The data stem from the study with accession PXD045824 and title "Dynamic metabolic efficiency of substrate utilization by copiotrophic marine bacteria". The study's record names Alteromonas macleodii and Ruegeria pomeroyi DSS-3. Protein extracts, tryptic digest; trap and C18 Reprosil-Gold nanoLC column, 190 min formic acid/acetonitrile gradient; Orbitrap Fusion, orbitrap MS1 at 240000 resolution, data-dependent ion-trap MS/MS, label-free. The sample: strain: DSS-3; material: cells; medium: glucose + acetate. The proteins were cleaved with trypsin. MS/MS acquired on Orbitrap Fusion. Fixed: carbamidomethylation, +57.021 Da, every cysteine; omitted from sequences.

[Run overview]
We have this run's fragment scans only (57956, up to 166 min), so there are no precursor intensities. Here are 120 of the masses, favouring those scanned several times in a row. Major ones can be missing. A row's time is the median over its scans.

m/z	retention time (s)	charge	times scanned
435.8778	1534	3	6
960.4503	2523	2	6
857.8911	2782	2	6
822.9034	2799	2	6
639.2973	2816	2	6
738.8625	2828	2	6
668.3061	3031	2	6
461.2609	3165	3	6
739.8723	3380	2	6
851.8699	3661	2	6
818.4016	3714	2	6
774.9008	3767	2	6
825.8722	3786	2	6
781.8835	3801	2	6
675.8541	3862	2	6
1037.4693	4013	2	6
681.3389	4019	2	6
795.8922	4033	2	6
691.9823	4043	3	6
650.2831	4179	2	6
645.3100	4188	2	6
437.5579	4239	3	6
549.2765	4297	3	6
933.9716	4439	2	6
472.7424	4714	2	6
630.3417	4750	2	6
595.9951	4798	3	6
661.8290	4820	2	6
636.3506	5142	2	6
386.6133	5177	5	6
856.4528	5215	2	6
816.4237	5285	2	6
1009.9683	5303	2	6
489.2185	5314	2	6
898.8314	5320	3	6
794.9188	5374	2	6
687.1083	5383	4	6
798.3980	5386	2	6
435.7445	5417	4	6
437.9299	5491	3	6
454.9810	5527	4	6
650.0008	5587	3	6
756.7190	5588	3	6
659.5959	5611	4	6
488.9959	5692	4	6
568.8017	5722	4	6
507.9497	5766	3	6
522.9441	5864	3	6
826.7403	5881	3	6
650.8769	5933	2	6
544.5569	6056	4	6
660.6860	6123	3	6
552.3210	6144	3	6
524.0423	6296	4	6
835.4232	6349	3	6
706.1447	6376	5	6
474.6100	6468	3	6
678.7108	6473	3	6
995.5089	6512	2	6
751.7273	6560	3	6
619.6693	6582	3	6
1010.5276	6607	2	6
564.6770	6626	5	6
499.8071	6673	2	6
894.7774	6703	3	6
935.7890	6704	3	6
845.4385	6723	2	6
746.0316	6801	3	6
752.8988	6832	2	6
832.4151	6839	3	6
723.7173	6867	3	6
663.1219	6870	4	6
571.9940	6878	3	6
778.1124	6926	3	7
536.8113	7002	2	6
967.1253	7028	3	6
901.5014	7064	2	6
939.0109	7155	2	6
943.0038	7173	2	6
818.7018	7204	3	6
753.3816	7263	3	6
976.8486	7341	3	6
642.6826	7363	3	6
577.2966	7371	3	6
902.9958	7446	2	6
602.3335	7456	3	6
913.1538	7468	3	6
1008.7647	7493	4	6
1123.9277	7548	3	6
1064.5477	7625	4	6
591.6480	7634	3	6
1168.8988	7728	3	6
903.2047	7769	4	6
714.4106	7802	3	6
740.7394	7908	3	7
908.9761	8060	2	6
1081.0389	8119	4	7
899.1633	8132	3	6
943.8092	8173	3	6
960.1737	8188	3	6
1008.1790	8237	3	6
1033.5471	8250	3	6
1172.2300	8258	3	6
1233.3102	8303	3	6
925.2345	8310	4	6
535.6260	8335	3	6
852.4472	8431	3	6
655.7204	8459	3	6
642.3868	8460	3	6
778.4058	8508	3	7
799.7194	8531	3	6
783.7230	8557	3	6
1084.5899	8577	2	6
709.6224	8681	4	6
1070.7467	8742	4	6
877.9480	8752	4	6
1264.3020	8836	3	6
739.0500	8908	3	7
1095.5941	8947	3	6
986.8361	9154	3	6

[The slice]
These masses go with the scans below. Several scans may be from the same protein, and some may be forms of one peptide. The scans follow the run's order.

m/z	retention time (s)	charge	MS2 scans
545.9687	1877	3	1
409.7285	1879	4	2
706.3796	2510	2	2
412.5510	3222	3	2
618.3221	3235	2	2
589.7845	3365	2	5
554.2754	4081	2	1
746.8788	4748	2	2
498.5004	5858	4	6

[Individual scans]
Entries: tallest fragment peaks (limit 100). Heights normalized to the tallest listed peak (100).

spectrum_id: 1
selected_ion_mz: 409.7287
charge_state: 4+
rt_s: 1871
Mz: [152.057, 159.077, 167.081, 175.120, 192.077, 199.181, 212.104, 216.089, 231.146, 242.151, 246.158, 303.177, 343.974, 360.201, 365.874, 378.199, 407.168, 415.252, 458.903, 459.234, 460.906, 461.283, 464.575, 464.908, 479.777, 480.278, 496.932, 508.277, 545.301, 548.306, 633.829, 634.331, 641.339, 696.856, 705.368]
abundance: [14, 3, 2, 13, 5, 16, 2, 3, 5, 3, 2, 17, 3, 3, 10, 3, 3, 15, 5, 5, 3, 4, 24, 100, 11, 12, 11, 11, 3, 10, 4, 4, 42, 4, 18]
Top hit: IIQGEHEKRIEQR, almost certain
Protein: 3-oxoadipate CoA-succinyl transferase, alpha subunit (dxnG, Q5LNX1)
Peak identities: 175.120 y1, 199.181 a2, 242.151 int IQ, 303.177 y2, 365.874 y8(3+), 415.252 y6(2+), 479.777 y7(2+), 480.278 y7(2+) 13C, 508.277 y12(3+), 545.301 y4, 548.306 y8(2+), 641.339 y10(2+), 696.856 y11-NH3(2+), 705.368 y11(2+)

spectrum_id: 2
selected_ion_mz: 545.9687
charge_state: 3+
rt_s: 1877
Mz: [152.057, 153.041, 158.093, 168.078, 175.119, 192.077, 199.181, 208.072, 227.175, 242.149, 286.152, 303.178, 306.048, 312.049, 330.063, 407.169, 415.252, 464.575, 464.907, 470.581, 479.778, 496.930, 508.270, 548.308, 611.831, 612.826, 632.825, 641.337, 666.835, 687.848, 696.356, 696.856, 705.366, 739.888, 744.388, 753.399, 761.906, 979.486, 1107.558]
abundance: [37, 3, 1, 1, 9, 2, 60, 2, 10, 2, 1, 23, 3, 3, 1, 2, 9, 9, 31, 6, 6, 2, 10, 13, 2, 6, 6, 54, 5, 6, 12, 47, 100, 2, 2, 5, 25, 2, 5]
Same neutral mass as scan 1, in a different charge state and at about the same time. Shared peaks include that scan's y1, y2, y6(2+), y7(2+), y8(2+), y10(2+) and y11(2+).
Top hit: IIQGEHEKRIEQR, almost certain
Protein: 3-oxoadipate CoA-succinyl transferase, alpha subunit (dxnG, Q5LNX1)
Peak identities: 158.093 y1-NH3, 175.119 y1, 199.181 a2, 227.175 b2, 242.149 int IQ, 286.152 y2-NH3, 303.178 y2, 415.252 y6(2+), 470.581 y11(3+), 479.778 y7(2+), 548.308 y8(2+), 612.826 y9(2+), 632.825 y10-NH3(2+), 641.337 y10(2+), 696.356 y11-H2O(2+), 696.856 y11-NH3(2+), 705.366 y11(2+), 753.399 y12-NH3(2+), 761.906 y12(2+)

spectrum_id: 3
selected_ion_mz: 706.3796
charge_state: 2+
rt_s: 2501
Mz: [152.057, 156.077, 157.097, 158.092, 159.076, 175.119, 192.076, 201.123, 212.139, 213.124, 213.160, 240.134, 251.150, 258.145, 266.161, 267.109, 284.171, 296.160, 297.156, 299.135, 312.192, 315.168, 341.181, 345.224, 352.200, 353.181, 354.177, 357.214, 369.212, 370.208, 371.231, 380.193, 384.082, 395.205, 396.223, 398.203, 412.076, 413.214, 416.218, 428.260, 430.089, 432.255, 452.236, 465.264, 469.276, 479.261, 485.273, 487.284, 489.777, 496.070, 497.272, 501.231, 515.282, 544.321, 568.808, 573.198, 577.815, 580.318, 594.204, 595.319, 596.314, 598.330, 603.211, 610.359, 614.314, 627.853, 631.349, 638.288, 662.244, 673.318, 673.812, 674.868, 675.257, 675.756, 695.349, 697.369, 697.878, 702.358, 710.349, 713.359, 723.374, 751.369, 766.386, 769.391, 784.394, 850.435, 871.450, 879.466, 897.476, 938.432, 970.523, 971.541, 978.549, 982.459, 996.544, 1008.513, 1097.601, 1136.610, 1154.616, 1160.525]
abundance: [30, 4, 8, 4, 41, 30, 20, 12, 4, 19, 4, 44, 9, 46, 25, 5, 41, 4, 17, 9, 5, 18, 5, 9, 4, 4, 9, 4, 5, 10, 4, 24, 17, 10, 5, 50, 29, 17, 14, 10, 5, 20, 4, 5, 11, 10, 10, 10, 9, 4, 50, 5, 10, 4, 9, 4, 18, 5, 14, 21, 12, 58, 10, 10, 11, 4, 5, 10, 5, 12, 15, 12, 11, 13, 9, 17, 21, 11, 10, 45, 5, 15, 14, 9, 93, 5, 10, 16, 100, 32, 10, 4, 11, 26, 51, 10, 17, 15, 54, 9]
Top hit: TGVGTVIADGKEHK, almost certain
Protein: 3-oxoadipate CoA-succinyl transferase, alpha subunit (dxnG, Q5LNX1)
Peak identities: 157.097 int GV, 159.076 b2, 201.123 int TV, 213.160 int VI, 240.134 b3-H2O, 258.145 b3, 266.161 y2-H2O, 267.109 int EH, 284.171 y2, 297.156 b4-H2O, 315.168 b4, 357.214 int VGTV, 371.231 int GTVI, 395.205 y3-H2O, 398.203 b5-H2O, 413.214 y3, 416.218 b5, 487.284 a6, 489.777 y9-H2O(2+), 497.272 b6-H2O, 515.282 b6, 568.808 y11-H2O(2+), 577.815 y11(2+), 580.318 y5-H2O, 598.330 y5, 610.359 b7-H2O, 695.349 y6-H2O, 697.369 prec-H2O(2+), 713.359 y6, 766.386 y7-H2O, 784.394 y7, 871.450 b10, 879.466 y8-H2O, 897.476 y8, 996.544 y9, 1097.601 y10, 1136.610 y11-H2O, 1154.616 y11

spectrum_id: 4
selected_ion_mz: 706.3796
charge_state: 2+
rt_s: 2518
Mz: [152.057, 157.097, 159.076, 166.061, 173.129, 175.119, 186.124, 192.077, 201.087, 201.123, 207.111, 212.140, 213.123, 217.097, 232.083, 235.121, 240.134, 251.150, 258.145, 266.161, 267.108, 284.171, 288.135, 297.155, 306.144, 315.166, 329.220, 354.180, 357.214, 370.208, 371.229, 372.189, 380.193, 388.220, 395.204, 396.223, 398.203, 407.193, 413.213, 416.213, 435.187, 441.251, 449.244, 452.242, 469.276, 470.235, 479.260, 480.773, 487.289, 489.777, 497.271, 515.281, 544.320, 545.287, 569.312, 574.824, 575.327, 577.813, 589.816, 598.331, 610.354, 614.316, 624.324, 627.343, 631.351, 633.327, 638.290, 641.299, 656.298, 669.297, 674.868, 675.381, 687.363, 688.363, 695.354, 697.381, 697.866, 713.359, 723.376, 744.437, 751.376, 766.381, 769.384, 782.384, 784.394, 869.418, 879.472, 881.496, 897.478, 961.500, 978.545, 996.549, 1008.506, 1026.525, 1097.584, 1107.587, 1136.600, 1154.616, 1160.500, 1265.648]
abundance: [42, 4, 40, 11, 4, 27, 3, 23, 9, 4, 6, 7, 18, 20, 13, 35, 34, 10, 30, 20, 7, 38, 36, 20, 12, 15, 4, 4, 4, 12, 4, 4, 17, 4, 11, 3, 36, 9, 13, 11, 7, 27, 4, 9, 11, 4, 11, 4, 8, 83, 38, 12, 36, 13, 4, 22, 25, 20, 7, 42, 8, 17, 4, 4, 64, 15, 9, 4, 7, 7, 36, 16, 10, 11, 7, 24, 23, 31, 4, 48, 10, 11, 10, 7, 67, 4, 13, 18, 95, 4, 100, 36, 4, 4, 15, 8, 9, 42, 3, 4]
Same precursor as scan 3 and at about the same time. The peaks in common include that scan's y5, y6, y7, y8, y9, y10, y11 and y11(2+).
Top hit: TGVGTVIADGKEHK, almost certain
Protein: 3-oxoadipate CoA-succinyl transferase, alpha subunit (dxnG, Q5LNX1)
Peak identities: 157.097 int GV, 159.076 b2, 173.129 int TV-CO, 186.124 int GK, 201.123 int TV, 240.134 b3-H2O, 258.145 b3, 266.161 y2-H2O, 267.108 int EH, 284.171 y2, 297.155 b4-H2O, 315.166 b4, 357.214 int VGTV, 371.229 int GTVI, 372.189 int ADGK, 388.220 a5, 395.204 y3-H2O, 398.203 b5-H2O, 413.213 y3, 416.213 b5, 449.244 y8(2+), 487.289 a6, 497.271 b6-H2O, 515.281 b6, 577.813 y11(2+), 598.331 y5, 610.354 b7-H2O, 624.324 b13-H2O(2+), 627.343 y12(2+), 633.327 b13(2+), 697.381 prec-H2O(2+), 697.866 prec-NH3(2+), 713.359 y6, 766.381 y7-H2O, 784.394 y7, 879.472 y8-H2O, 897.478 y8, 996.549 y9, 1097.584 y10, 1136.600 y11-H2O, 1154.616 y11, 1265.648 b13

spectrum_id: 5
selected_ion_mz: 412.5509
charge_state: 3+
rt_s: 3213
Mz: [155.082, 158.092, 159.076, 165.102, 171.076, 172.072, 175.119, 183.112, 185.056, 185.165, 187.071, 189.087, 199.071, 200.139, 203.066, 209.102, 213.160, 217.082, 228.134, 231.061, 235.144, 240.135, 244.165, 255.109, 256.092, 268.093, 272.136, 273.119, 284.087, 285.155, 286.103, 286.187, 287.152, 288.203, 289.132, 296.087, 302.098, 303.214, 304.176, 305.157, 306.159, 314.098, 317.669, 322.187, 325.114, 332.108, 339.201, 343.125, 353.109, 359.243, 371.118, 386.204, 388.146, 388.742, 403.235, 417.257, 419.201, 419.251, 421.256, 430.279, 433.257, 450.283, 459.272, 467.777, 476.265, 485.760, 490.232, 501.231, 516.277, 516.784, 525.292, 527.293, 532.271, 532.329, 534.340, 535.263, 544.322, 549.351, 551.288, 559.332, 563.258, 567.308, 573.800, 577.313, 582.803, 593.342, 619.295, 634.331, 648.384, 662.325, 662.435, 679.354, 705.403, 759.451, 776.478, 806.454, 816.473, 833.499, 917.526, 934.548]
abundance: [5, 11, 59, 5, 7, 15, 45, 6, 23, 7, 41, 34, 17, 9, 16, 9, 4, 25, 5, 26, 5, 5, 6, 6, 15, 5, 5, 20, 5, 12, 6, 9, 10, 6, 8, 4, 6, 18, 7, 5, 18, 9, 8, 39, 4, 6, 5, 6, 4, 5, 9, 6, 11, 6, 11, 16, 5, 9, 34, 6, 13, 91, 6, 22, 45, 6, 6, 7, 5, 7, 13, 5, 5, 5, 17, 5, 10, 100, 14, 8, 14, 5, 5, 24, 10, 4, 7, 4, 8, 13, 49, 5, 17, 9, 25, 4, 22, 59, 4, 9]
Top hit: ADDTGNLVFRK, almost certain
Protein: 3-oxoadipate CoA-succinyl transferase, alpha subunit (dxnG, Q5LNX1)
Peak identities: 159.076 a2, 172.072 int GN, 185.165 int LV-CO, 187.071 b2, 189.087 int DT-CO, 199.071 int DT-H2O, 200.139 int NL-CO, 203.066 int DD-CO, 213.160 int LV, 217.082 int DT, 228.134 int NL, 231.061 int DD, 255.109 int TGN-H2O, 273.119 int TGN, 284.087 b3-H2O, 285.155 int GNL, 286.187 y2-NH3, 302.098 b3, 303.214 y2, 304.176 int FR, 314.098 int DDT-H2O, 332.108 int DDT, 386.204 int TGNL, 388.146 int DTGN, 388.742 y6(2+), 417.257 y7(2+), 433.257 y3-NH3, 450.283 y3, 467.777 y8(2+), 525.292 y9(2+), 532.329 y4-NH3, 549.351 y4, 573.800 y10-H2O(2+), 582.803 y10(2+), 662.435 y5, 759.451 y6-NH3, 776.478 y6, 816.473 y7-NH3, 833.499 y7, 917.526 y8-NH3, 934.548 y8

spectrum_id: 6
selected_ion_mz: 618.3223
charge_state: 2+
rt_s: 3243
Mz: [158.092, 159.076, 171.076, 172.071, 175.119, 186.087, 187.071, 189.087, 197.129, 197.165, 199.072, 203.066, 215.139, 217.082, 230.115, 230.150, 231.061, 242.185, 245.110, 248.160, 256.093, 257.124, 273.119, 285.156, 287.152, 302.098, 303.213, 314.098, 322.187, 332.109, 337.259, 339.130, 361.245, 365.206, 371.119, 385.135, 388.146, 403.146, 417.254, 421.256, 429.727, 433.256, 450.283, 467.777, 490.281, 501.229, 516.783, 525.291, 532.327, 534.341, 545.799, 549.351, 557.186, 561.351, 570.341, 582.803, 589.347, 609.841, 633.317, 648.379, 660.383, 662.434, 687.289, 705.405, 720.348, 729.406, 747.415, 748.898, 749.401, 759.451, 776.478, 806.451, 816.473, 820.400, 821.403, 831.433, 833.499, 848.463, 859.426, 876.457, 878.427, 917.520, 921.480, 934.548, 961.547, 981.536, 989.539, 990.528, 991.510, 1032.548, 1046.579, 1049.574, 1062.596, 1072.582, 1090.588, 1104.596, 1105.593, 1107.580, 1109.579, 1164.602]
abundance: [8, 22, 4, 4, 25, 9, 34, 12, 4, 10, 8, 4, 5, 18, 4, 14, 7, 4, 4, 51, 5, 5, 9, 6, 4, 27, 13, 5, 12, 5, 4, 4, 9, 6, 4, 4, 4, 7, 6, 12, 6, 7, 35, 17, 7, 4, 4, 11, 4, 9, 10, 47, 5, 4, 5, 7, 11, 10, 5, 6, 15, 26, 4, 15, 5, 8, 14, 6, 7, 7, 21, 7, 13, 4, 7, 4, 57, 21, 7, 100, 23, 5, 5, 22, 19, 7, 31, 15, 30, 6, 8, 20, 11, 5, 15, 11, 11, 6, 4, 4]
Same neutral mass as scan 5, in a different charge state and at about the same time. Shared peaks include that scan's y5, y6, y7, y7(2+), y8, y8(2+), y9(2+) and y10(2+).
Top hit: ADDTGNLVFRK, almost certain
Protein: 3-oxoadipate CoA-succinyl transferase, alpha subunit (dxnG, Q5LNX1)
Peak identities: 159.076 a2, 187.071 b2, 273.119 int TGN, 285.156 int GNL, 302.098 b3, 303.213 y2, 314.098 int DDT-H2O, 332.109 int DDT, 385.135 b4-H2O, 388.146 int DTGN, 403.146 b4, 417.254 y7(2+), 433.256 y3-NH3, 450.283 y3, 467.777 y8(2+), 516.783 y9-NH3(2+), 525.291 y9(2+), 532.327 y4-NH3, 549.351 y4, 557.186 b6-NH3, 582.803 y10(2+), 662.434 y5, 687.289 b7, 759.451 y6-NH3, 776.478 y6, 816.473 y7-NH3, 833.499 y7, 917.520 y8-NH3, 934.548 y8, 1032.548 y9-NH3, 1049.574 y9, 1164.602 y10
Probable co-eluting peptide: RIGYVASEITK (2+, m/z 618.85): 248.160 y2, 361.245 y3, 490.281 b4, 589.347 b5, 660.383 b6, 747.415 b7, 876.457 b8, 989.539 b9, 1090.588 b10

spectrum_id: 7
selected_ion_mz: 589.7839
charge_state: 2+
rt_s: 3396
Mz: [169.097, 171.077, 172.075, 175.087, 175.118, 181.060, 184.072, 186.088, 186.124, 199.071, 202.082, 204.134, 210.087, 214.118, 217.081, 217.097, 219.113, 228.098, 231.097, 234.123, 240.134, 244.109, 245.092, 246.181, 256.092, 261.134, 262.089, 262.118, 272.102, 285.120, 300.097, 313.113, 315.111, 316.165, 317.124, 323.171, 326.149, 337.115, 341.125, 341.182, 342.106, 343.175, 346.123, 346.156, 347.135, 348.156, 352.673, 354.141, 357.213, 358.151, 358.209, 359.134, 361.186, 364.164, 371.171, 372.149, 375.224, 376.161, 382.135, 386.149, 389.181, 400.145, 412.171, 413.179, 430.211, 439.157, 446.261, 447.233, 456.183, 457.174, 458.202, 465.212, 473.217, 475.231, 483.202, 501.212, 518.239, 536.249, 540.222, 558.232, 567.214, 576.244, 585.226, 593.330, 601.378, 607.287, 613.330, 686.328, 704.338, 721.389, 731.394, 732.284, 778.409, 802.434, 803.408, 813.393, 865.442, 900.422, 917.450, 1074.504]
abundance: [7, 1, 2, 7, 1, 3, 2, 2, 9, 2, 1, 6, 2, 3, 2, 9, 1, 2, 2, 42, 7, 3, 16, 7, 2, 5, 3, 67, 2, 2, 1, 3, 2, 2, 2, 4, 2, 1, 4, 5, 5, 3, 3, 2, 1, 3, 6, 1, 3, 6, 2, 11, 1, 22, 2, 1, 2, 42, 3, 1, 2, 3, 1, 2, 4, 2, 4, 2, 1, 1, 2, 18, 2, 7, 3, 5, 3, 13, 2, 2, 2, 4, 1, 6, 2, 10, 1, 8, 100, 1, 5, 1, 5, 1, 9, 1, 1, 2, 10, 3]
Top hit: NFNVPAATCGK, almost certain
Protein: 3-oxoadipate CoA-succinyl transferase, alpha subunit (dxnG, Q5LNX1)
Peak identities: 169.097 int PA, 186.124 y2-H2O, 204.134 y2, 214.118 int NV, 234.123 a2, 240.134 int PAA, 244.109 b2-H2O, 245.092 b2-NH3, 262.118 b2, 341.182 int PAAT, 346.156 y3-H2O, 347.135 y3-NH3, 352.673 y7(2+), 358.151 b3-H2O, 359.134 b3-NH3, 361.186 int FNV, 364.164 y3, 376.161 b3, 447.233 a4, 458.202 b4-NH3, 465.212 y4, 475.231 b4, 501.212 int PAATC, 518.239 y5-H2O, 536.249 y5, 558.232 int PAATCG, 607.287 y6, 686.328 y7-H2O, 704.338 y7, 803.408 y8, 900.422 y9-NH3, 917.450 y9

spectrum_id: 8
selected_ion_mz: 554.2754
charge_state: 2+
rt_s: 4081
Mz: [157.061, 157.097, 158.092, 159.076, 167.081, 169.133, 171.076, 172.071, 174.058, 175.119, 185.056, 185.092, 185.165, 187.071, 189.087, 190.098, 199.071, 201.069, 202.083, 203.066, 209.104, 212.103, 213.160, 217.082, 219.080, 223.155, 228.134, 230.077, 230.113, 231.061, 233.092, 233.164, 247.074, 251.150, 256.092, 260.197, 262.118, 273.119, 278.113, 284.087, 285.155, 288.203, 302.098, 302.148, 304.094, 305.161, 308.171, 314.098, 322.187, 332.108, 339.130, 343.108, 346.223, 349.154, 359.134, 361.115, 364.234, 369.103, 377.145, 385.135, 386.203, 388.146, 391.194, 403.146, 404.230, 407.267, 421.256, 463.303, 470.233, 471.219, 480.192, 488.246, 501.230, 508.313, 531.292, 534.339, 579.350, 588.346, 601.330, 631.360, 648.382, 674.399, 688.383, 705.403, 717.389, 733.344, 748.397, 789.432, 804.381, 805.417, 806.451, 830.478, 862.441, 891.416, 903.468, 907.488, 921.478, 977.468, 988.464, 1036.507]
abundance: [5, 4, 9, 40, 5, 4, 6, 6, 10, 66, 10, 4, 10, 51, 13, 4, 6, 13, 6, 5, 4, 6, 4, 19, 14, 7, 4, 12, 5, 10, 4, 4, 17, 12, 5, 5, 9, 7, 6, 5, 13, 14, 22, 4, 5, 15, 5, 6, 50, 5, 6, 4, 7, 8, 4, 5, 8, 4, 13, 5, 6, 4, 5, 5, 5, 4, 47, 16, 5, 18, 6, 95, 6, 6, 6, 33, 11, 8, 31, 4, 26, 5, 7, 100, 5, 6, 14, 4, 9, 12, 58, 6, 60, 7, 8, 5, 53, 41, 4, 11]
Against scan 6, this peptide measures about 128.09 Da lighter. Shared peaks include that scan's b2, b3 and b4. Moved by the same mass: that scan's y2 to 175.119 (y1 here), y3 to 322.187 (y2 here), y4 to 421.256 (y3 here), y5 to 534.339 (y4 here), y6 to 648.382 (y5 here).
Top hit: ADDTGNLVFR, almost certain
Protein: 3-oxoadipate CoA-succinyl transferase, alpha subunit (dxnG, Q5LNX1)
Peak identities: 158.092 y1-NH3, 159.076 a2, 172.071 int GN, 175.119 y1, 185.165 int LV-CO, 187.071 b2, 189.087 int DT-CO, 199.071 int DT-H2O, 203.066 int DD-CO, 213.160 int LV, 217.082 int DT, 228.134 int NL, 231.061 int DD, 273.119 int TGN, 284.087 b3-H2O, 285.155 int GNL, 302.098 b3, 305.161 y2-NH3, 314.098 int DDT-H2O, 322.187 y2, 332.108 int DDT, 385.135 b4-H2O, 386.203 int TGNL, 388.146 int DTGN, 403.146 b4, 404.230 y3-NH3, 421.256 y3, 534.339 y4, 631.360 y5-NH3, 648.382 y5, 688.383 y6-NH3, 705.403 y6, 789.432 y7-NH3, 806.451 y7, 903.468 y8-H2O, 921.478 y8, 1036.507 y9

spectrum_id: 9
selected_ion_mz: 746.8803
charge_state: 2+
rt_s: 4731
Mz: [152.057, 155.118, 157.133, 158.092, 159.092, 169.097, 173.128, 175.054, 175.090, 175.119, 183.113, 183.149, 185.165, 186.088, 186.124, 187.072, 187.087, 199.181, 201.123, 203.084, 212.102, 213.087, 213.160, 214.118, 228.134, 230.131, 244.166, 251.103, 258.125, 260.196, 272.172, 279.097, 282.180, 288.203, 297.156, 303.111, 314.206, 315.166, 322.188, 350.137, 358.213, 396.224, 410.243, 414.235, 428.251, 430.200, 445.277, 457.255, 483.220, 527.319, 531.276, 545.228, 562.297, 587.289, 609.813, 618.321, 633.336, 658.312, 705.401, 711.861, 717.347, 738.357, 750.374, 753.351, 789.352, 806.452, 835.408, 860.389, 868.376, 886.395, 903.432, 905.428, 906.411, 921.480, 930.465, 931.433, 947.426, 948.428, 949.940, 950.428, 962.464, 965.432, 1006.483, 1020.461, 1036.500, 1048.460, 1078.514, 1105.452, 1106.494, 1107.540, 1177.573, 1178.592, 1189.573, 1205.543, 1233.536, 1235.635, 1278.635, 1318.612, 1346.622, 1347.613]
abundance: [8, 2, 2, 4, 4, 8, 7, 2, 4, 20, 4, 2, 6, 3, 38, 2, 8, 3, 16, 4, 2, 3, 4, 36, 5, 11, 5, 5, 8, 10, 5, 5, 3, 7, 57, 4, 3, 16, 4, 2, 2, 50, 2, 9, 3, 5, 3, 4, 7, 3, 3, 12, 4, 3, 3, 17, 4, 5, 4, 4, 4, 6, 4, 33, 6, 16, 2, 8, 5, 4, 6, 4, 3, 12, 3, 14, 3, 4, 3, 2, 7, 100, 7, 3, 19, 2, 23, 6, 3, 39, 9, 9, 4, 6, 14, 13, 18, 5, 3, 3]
Compared with scan 8, the neutral mass is about 385.21 Da heavier. Recurring here: scan 8's y1, y2, y6, y7, y8 and y9.
Top hit: AWKADDTGNLVFR, almost certain
Protein: 3-oxoadipate CoA-succinyl transferase, alpha subunit (dxnG, Q5LNX1)
Peak identities: 158.092 y1-NH3, 159.092 Imm-W, 175.119 y1, 230.131 a2, 258.125 b2, 322.188 y2, 457.255 b4, 609.813 y11-NH3(2+), 618.321 y11(2+), 705.401 y6, 738.357 prec-NH3(2+), 806.452 y7, 921.480 y8, 1036.500 y9, 1107.540 y10, 1235.635 y11
Probable co-eluting peptide: NVTVIPDGSGEFTR (2+, m/z 746.37): 214.118 b2, 315.166 b3, 414.235 b4, 527.319 b5, 753.351 y7, 868.376 y8, 965.432 y9, 1078.514 y10, 1278.635 y12

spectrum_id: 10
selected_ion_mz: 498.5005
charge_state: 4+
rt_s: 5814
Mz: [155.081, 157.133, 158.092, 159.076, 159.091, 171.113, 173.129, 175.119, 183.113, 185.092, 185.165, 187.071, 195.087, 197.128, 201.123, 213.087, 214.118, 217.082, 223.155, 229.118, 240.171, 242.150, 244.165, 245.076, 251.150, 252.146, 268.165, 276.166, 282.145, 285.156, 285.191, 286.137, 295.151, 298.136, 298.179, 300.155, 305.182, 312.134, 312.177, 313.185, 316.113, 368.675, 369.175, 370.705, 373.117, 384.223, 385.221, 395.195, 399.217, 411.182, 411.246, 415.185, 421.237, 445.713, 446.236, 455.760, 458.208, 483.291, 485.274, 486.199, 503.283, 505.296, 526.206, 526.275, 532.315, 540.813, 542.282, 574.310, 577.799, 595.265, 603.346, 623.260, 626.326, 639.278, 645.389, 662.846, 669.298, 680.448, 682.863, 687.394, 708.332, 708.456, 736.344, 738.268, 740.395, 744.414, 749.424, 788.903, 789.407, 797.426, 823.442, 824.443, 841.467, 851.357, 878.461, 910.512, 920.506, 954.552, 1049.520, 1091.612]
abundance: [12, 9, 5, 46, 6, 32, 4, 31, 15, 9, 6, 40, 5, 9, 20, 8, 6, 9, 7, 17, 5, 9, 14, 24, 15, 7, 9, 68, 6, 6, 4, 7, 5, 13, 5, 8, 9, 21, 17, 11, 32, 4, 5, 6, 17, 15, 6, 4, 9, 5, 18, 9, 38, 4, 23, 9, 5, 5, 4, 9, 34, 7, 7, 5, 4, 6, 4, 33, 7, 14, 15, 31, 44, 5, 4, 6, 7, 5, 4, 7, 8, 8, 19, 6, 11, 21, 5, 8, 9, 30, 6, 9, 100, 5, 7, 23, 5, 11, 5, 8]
Top hit: GELDPDCIHLPGIYVHR, almost certain
Protein: 3-oxoadipate CoA-succinyl transferase, alpha subunit (dxnG, Q5LNX1)
Peak identities: 158.092 y1-NH3, 159.076 a2, 175.119 y1, 187.071 b2, 268.165 int LPG, 282.145 b3-H2O, 295.151 y2-NH3, 300.155 b3, 312.177 y2, 373.117 int PDC, 411.182 int CIH, 411.246 y3, 415.185 b4, 421.237 y7(2+), 486.199 int PDCI, 526.206 int DCIH, 526.275 y13(3+), 574.310 y4, 623.260 int PDCIH, 682.863 y11(2+), 687.394 y5, 736.344 int PDCIHL, 744.414 y6, 788.903 y13(2+), 789.407 y13(2+) 13C, 824.443 y7-NH3, 841.467 y7, 954.552 y8, 1091.612 y9
Probable co-eluting peptide: AVAAAVLGDGNAVEFVPTTGK (4+, m/z 497.52): 171.113 b2, 242.150 b3, 305.182 y3, 313.185 b4, 384.223 b5, 483.291 b6, 503.283 y5, 749.424 y7, 878.461 y8

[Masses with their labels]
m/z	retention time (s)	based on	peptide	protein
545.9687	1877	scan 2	IIQGEHEKRIEQR	dxnG
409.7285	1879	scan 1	IIQGEHEKRIEQR	dxnG
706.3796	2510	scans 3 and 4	TGVGTVIADGKEHK	dxnG
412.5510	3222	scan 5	ADDTGNLVFRK	dxnG
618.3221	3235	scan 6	ADDTGNLVFRK	dxnG
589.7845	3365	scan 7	NFNVPAATCGK	dxnG
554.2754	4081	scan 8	ADDTGNLVFR	dxnG
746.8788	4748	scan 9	AWKADDTGNLVFR	dxnG
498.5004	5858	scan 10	GELDPDCIHLPGIYVHR	dxnG

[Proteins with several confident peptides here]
- Scans 1, 2, 3, 4, 5, 6, 7, 8, 9 and 10: 7 peptides of 3-oxoadipate CoA-succinyl transferase, alpha subunit (dxnG, Q5LNX1). These scans cover residues 122-135, 157-170, 174-184 and 197-226 of its 234 residues.